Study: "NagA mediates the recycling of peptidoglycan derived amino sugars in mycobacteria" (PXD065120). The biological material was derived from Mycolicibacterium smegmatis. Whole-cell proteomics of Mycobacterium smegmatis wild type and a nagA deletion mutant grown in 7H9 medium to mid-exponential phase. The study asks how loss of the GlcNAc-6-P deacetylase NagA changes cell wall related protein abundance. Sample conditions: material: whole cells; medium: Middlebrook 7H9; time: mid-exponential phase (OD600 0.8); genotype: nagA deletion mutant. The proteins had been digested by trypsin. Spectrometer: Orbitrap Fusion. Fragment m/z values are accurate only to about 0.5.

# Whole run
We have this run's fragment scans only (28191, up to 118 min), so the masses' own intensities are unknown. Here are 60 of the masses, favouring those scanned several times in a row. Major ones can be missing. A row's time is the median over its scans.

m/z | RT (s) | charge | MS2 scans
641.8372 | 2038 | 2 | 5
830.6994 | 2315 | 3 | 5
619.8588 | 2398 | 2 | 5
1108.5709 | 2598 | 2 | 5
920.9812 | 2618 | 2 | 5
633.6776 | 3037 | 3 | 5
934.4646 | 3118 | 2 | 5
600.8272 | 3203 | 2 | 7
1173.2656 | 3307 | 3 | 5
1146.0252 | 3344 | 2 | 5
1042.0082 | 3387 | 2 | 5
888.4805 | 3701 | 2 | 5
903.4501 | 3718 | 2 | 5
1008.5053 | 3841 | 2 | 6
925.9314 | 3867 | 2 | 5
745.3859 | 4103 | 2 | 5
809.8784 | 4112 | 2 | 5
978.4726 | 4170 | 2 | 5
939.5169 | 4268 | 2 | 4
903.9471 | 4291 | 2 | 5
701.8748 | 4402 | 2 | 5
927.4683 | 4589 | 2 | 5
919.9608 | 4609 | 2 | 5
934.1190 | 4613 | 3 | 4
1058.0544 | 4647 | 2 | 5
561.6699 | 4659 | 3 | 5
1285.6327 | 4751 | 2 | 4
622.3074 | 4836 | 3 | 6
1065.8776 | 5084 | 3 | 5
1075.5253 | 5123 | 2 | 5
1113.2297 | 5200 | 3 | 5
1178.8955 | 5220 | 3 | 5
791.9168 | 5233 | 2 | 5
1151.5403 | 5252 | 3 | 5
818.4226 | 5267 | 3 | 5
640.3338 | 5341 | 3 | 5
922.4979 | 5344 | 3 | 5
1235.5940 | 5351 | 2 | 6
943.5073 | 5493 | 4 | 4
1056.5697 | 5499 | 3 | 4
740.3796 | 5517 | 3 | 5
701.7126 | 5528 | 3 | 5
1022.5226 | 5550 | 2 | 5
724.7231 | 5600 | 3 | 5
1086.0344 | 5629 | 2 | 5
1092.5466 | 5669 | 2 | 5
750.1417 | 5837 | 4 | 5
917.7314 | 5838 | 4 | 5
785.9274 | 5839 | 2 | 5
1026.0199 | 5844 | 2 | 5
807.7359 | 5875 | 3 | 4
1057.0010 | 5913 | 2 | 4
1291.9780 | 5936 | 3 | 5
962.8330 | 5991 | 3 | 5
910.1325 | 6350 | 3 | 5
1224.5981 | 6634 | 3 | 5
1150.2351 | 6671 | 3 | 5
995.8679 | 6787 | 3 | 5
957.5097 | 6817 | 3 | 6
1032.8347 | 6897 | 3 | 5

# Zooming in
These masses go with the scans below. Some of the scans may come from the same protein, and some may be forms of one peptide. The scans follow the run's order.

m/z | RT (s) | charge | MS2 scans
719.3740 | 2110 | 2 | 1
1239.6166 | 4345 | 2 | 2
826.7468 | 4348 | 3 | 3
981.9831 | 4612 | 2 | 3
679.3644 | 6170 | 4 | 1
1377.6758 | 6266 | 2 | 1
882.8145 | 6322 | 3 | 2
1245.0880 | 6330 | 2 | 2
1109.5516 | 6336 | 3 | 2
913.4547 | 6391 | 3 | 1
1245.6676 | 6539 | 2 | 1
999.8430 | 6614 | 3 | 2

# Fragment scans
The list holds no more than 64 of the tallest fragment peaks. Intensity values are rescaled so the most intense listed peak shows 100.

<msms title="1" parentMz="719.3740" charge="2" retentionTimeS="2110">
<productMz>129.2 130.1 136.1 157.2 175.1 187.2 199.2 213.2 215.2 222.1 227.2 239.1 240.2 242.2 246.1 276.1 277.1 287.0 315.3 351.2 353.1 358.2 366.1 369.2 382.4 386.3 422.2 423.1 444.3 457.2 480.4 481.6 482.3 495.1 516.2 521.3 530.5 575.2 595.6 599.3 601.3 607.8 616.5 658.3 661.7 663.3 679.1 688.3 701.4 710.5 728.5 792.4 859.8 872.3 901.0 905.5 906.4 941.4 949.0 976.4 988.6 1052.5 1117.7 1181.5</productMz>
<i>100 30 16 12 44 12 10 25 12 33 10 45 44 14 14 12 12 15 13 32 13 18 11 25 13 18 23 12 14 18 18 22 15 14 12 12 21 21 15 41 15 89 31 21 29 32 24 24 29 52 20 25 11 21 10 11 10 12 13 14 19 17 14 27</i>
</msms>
Fragment assignments: y1-H2O = 129.2, b2-H2O = 239.1, y3 = 351.2, a3 = 358.2, b3-NH3 = 369.2, b3 = 386.3, y4 = 422.2, b4-NH3 = 516.2, y5 = 521.3, y6-NH3 = 575.2, y7 = 663.3, precursor-H2O^2+ = 710.5, y8 = 792.4, y9 = 905.5, y10 = 1052.5, y11 = 1181.5
Call: QKEFIEAAVAM(ox)GK (99%)

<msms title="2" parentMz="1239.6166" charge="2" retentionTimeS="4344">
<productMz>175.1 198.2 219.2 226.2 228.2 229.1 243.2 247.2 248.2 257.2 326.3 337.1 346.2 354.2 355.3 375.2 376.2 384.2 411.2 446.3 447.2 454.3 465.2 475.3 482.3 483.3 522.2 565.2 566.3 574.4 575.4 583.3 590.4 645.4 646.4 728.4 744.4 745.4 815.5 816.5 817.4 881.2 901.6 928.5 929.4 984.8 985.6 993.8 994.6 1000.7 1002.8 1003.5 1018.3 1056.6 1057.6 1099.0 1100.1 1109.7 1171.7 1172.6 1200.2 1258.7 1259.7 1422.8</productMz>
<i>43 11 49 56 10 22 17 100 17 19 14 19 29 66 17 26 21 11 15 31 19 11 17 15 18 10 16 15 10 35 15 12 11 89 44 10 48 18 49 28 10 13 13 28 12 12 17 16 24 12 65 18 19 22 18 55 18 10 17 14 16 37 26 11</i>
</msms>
Fragment assignments: y1 = 175.1, a2 = 219.2, b2-H2O = 229.1, b2 = 247.2, b3 = 346.2, y3 = 375.2, y4 = 446.3, b4 = 475.3, y5 = 574.4, y5 M+1 = 575.4, y6 = 645.4, y6 M+1 = 646.4, y7 = 744.4, y7 M+1 = 745.4, y8 = 815.5, y8 M+1 = 816.5, y9 = 928.5, y9 M+1 = 929.4, y19^2+ = 1002.8, y10 = 1056.6, b10 = 1057.6, y11 = 1171.7, y11 M+1 = 1172.6, y12 = 1258.7, y12 M+1 = 1259.7, b13 = 1422.8
Call: VFVEPQQGATYSDQLAVAQAAER (99%)

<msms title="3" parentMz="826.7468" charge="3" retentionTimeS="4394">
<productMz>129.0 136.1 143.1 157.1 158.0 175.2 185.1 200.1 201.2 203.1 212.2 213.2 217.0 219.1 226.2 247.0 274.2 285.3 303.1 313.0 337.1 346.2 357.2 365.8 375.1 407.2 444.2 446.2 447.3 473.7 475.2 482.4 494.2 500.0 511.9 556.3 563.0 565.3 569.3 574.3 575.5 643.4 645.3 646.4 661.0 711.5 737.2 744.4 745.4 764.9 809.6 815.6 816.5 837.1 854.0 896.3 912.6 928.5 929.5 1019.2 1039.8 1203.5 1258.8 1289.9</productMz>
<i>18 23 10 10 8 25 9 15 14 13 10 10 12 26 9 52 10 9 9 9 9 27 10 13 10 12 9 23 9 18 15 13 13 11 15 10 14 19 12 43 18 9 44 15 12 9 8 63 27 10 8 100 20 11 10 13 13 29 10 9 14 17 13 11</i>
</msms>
The same neutral mass as scan 2, in a different charge state. Shared peaks include that scan's y3, y4, y5, y6, y7, y8, y9 and y12.
Fragment assignments: imm(Y) = 136.1, y1 = 175.2, a2 = 219.1, b2 = 247.0, b3 = 346.2, y3 = 375.1, y4 = 446.2, y4 M+1 = 447.3, b4 = 475.2, y5-H2O = 556.3, y5 = 574.3, y5 M+1 = 575.5, y6 = 645.3, y6 M+1 = 646.4, y13^2+ = 711.5, y7 = 744.4, y7 M+1 = 745.4, y8 = 815.6, y8 M+1 = 816.5, y9 = 928.5, y9 M+1 = 929.5, y12 = 1258.8
Call: VFVEPQQGATYSDQLAVAQAAER (99%)

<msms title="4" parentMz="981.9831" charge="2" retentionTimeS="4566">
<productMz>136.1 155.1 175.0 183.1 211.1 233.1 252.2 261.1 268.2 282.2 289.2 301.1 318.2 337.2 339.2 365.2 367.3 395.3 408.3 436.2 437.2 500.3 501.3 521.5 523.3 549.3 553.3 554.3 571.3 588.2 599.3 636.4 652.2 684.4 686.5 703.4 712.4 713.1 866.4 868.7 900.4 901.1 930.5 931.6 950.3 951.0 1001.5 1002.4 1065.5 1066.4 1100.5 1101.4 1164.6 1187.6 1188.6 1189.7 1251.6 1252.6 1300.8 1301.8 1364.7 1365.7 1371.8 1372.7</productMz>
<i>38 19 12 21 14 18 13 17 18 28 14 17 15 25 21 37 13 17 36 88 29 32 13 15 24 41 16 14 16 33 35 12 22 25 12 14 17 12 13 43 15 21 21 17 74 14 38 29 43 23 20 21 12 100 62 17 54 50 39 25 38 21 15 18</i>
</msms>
Fragment assignments: y1 = 175.0, a2 = 233.1, b2 = 261.1, y3 = 289.2, b3-NH3 = 301.1, b3 = 318.2, a5 = 500.3, y5 = 523.3, a6 = 571.3, b6 = 599.3, y6 = 652.2, a7 = 684.4, b7 = 712.4, y8 = 866.4, y18^2+ = 900.4, y10 = 1065.5, y10 M+1 = 1066.4, y11 = 1164.6, y12 = 1251.6, y12 M+1 = 1252.6, y13 = 1364.7, y13 M+1 = 1365.7
Call: YPGPLAISVAQVDEM(ox)SGGR (99%)

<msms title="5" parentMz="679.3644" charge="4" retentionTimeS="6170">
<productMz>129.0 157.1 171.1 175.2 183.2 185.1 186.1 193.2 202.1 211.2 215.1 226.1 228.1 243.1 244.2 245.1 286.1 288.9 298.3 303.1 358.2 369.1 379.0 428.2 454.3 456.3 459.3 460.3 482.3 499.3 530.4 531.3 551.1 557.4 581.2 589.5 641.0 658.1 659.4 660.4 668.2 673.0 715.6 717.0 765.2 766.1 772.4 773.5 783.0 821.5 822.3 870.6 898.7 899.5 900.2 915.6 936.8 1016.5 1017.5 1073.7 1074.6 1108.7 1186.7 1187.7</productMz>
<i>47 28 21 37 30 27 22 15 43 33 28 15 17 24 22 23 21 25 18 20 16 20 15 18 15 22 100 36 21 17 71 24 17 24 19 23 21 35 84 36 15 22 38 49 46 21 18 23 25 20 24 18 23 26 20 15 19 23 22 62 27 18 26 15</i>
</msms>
Fragment assignments: y1 = 175.2, b2-NH3 = 185.1, b2 = 202.1, y2 = 303.1, y4 = 459.3, y4 M+1 = 460.3, b5-NH3 = 482.3, b5 = 499.3, y5 = 530.4, y5 M+1 = 531.3, y12^2+ = 658.1, y6 = 659.4, y6 M+1 = 660.4, y13^2+ = 715.6, y14^2+ or b15^2+ = 765.2, y7 = 772.4, y15^2+ or b16^2+ = 821.5, b18^2+ = 898.7, y17^2+ = 936.8, y9 = 1016.5, y10 = 1073.7, y10 M+1 = 1074.6, y21^2+ = 1108.7, y11 = 1186.7, y11 M+1 = 1187.7
Call: SNSPLVGTSTEIVDKLGPFIEAGVQR (99%)

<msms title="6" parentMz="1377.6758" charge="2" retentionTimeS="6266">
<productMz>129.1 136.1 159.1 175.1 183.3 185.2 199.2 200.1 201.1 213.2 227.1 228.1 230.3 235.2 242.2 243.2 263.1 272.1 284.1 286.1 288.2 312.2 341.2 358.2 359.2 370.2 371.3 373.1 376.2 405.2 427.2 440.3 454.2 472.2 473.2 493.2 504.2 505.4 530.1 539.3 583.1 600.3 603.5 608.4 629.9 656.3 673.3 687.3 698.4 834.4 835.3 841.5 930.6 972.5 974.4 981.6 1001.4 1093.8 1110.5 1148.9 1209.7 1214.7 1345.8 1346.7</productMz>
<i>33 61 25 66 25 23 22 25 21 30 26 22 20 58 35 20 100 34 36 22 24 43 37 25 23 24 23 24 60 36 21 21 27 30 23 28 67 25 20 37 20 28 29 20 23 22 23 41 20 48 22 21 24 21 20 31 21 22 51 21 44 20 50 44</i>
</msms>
Fragment assignments: imm(Y) = 136.1, y1 = 175.1, a2 = 235.2, b2 = 263.1, b3-H2O = 358.2, y3 = 373.1, b3 = 376.2, b4 = 504.2, b4 M+1 = 505.4, b5 = 603.5, y6 = 687.3, b6-H2O = 698.4, y7 = 834.4, y7 M+1 = 835.3, y8 = 981.6, y9 = 1110.5, y10 = 1209.7, y11 = 1346.7
Call: VYLQVLDM(ox)SDLDHVEFFANEVVR (99%)

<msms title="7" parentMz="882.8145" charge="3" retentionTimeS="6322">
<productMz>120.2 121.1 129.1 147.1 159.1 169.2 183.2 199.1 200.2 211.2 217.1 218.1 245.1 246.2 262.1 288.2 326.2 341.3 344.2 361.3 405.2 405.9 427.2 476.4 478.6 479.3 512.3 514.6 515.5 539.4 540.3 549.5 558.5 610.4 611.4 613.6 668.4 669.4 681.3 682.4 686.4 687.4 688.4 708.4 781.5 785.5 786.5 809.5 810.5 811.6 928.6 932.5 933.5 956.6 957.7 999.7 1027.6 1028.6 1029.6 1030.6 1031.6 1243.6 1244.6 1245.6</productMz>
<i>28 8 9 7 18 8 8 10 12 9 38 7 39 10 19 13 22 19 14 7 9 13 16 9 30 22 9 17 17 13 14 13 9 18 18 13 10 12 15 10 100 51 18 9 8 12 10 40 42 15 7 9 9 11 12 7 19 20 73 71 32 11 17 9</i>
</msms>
Fragment assignments: imm(F) = 120.2, a1 or y1-H2O = 129.1, y1 = 147.1, b7^2+ = 341.3, y3-NH3 or y6^2+ = 344.2, y3 = 361.3, b8^2+ = 405.2, y4 = 476.4, b9^2+ = 478.6, y9^2+ = 515.5, b5 = 539.4, b6 = 610.4, y6-H2O = 668.4, y6-NH3 = 669.4, b7 = 681.3, y6 = 686.4, y6 M+1 = 687.4, a8 = 781.5, y7 = 785.5, b8 or b15^2+ = 809.5, y14^2+ = 810.5, a9 = 928.6, y8 = 932.5, b9 = 956.6, a10 = 999.7, b10 = 1027.6, y9 = 1029.6, b12 = 1243.6
Call: RTPALAAQFASEFNIPFVPLDTLK (99%)

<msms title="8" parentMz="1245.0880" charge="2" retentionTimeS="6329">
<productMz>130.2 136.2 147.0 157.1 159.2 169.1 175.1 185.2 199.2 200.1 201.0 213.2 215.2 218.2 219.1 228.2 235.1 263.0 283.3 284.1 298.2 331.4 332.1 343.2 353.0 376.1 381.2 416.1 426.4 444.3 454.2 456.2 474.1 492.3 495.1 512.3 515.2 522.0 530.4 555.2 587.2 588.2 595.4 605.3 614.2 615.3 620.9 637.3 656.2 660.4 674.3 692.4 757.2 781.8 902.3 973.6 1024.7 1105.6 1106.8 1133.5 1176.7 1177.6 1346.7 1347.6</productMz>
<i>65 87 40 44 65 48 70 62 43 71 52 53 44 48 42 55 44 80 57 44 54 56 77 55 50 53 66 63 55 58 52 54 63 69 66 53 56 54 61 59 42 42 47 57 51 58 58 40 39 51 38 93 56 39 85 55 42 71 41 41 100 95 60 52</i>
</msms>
Fragment assignments: imm(Y) = 136.2, y1 = 147.0, b2 = 159.2, y2-H2O = 200.1, y2 = 218.2, y3 = 331.4, b5 = 492.3, y5 = 530.4, b6-H2O = 587.2, b6 = 605.3, y10 = 973.6, y11 = 1133.5
Call: SADSMIYSAAFVLC(cam)AGADEAQIAK (90%)

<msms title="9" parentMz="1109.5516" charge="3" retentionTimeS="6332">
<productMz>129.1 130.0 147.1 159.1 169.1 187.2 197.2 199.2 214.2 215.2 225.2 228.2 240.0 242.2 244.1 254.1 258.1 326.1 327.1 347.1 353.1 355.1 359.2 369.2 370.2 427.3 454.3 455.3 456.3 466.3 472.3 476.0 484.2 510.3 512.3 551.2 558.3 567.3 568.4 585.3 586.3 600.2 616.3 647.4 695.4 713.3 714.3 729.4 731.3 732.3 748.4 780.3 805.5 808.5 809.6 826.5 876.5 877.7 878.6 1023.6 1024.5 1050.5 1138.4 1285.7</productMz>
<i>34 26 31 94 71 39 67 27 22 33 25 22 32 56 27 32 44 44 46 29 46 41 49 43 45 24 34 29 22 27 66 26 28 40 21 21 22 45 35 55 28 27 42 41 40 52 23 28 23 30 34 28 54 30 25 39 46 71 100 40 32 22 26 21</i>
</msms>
Fragment assignments: y1-H2O = 129.1, y1 = 147.1, imm(W) = 159.1, a2 = 187.2, b2-H2O = 197.2, b2 = 215.2, y2-H2O = 228.2, y3 = 347.1, b4-H2O = 454.3, b4 = 472.3, y4 = 510.3, y9^2+ = 512.3, b5-H2O = 567.3, b5 = 585.3, b5 M+1 = 586.3, y5 = 647.4, b6-H2O = 695.4, b6 = 713.3, b6 M+1 = 714.3, y6-NH3 = 731.3, y6 = 748.4, y7 = 805.5, b7-H2O = 808.5, b7 = 826.5, y8 = 876.5, y9 = 1023.6, y9 M+1 = 1024.5, y19^2+ = 1050.5, y11 = 1285.7
Call: LTEQLQILTGMWGTPVGDTFDFAGTHYTVK (99%)

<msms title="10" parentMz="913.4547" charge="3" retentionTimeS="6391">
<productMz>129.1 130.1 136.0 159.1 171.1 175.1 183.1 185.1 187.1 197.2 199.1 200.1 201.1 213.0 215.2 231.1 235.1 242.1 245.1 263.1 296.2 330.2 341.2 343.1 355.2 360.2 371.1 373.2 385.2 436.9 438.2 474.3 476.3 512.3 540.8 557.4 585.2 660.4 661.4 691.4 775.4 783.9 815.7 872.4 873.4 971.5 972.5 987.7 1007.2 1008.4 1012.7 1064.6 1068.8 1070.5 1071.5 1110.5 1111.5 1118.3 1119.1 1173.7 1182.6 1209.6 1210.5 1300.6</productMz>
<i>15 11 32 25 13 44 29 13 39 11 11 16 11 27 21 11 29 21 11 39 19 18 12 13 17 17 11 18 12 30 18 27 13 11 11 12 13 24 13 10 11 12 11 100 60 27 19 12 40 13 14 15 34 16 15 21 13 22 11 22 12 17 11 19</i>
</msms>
Relative to scan 6, the neutral mass is about 15.99 Da lighter. Shared peaks include that scan's b2, y1, y3, y9 and y10.
Fragment assignments: imm(Y) = 136.0, y1 = 175.1, y3^2+ = 187.1, a2 = 235.1, b2-H2O = 245.1, b2 = 263.1, y3-H2O = 355.2, y3 = 373.2, a4 = 476.3, b5-H2O = 585.2, y18^2+ = 1068.8, y9 = 1110.5, y9 M+1 = 1111.5, y19^2+ = 1118.3, y10 = 1209.6, y10 M+1 = 1210.5
Call: VYLQVLDMSDLDHVEFFANEVVR (90%)

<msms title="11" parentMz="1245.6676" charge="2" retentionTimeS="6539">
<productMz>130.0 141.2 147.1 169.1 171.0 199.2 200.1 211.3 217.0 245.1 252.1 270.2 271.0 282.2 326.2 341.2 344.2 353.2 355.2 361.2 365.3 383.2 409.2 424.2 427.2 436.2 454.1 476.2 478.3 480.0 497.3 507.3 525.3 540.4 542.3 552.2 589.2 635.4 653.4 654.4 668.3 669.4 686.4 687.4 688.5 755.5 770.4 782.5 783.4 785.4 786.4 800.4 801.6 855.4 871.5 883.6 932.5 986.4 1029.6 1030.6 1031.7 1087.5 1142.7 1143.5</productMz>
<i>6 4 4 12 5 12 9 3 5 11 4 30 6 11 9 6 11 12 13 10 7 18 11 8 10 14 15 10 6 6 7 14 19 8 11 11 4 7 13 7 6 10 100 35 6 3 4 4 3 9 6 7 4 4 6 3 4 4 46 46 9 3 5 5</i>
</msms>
Compared with scan 7, the neutral mass is about 156.10 Da lighter. Recurring here: that scan's y1, y3, y4, y6, y7, y8 and y9. Shifted by that mass: that scan's b5 to 383.2 (b4 here), b7 to 525.3 (b6 here), b9 to 800.4 (b8 here), b10 to 871.5 (b9 here), b12 to 1087.5 (b11 here).
Fragment assignments: y1-NH3 = 130.0, y1 = 147.1, a2 = 171.0, b2 = 199.2, b3-H2O = 252.1, b3 = 270.2, y3-NH3 = 344.2, a4 = 355.2, y3 = 361.2, b4-H2O = 365.3, b4 = 383.2, b5-H2O = 436.2, y4 = 476.2, a6 = 497.3, b6-H2O = 507.3, b6 = 525.3, y5 = 589.2, b7-H2O = 635.4, b7 = 653.4, b7 M+1 = 654.4, y6-H2O = 668.3, y6-NH3 = 669.4, y6 = 686.4, y6 M+1 = 687.4, b8-H2O = 782.5, y7 = 785.4, b8 = 800.4, b8 M+1 = 801.6, b9 = 871.5, y8 = 932.5, y9 = 1029.6, b11 = 1087.5, y10 = 1142.7
Call: TPALAAQFASEFNIPFVPLDTLK (99%)

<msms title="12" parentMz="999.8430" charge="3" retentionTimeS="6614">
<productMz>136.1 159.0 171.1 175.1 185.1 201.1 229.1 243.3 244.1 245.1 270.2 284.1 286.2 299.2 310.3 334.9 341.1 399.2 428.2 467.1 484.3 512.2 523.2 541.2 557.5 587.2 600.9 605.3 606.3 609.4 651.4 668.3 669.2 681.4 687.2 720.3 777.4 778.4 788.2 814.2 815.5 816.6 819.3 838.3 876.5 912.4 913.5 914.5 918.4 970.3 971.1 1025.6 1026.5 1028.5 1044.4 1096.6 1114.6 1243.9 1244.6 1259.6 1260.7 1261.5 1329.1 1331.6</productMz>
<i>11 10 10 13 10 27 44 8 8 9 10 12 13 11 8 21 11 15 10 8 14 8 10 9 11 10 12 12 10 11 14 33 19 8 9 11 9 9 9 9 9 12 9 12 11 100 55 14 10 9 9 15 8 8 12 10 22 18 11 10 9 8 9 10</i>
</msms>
Fragment assignments: imm(Y) = 136.1, imm(W) = 159.0, y1 = 175.1, a2 = 201.1, b2 = 229.1, y5^2+ or y2-H2O = 286.2, y6^2+ = 334.9, b4 = 399.2, a5 = 484.3, b5 = 512.2, y6 = 668.3, b14^2+ = 778.4, y7 = 815.5, y8 = 912.4, y8 M+1 = 913.5, y9 = 1025.6, y9 M+1 = 1026.5, y10 = 1096.6, y22^2+ = 1243.9, y11 = 1259.6, y11 M+1 = 1260.7
Call: VELGLGAGWFEEEHLAYAIPFPPLGER (99%)

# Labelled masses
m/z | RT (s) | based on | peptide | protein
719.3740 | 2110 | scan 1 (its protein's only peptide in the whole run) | QKEFIEAAVAM(ox)GK | Binding-protein-dependent transport systems inner membrane component (I7FWQ8) (rests on one peptide)
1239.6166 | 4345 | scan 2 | VFVEPQQGATYSDQLAVAQAAER | Monooxygenase (A0QQC1)
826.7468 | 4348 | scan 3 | VFVEPQQGATYSDQLAVAQAAER | Monooxygenase (A0QQC1)
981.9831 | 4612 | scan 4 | YPGPLAISVAQVDEM(ox)SGGR | Monooxygenase (A0QQC1)
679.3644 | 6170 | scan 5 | SNSPLVGTSTEIVDKLGPFIEAGVQR | Monooxygenase (A0QQC1)
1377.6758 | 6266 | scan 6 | VYLQVLDM(ox)SDLDHVEFFANEVVR | Monooxygenase (A0QQC1)
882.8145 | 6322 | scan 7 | RTPALAAQFASEFNIPFVPLDTLK | Monooxygenase (A0QQC1)
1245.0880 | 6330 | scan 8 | SADSMIYSAAFVLC(cam)AGADEAQIAK | Monooxygenase (A0QQC1)
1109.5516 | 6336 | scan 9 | LTEQLQILTGMWGTPVGDTFDFAGTHYTVK | Monooxygenase (A0QQC1)
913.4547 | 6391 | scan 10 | VYLQVLDMSDLDHVEFFANEVVR | Monooxygenase (A0QQC1)
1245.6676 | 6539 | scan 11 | TPALAAQFASEFNIPFVPLDTLK | Monooxygenase (A0QQC1)
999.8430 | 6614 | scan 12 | VELGLGAGWFEEEHLAYAIPFPPLGER | Monooxygenase (A0QQC1)

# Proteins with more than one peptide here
- Scans 2, 3, 4, 5, 6, 7, 8, 9, 10, 11 and 12: 9 peptides of Monooxygenase (MSMEG_0702, A0QQC1). These scans cover residues 5-27, 80-125, 129-158, 183-206, 222-245 and 259-307 of its 310 residues.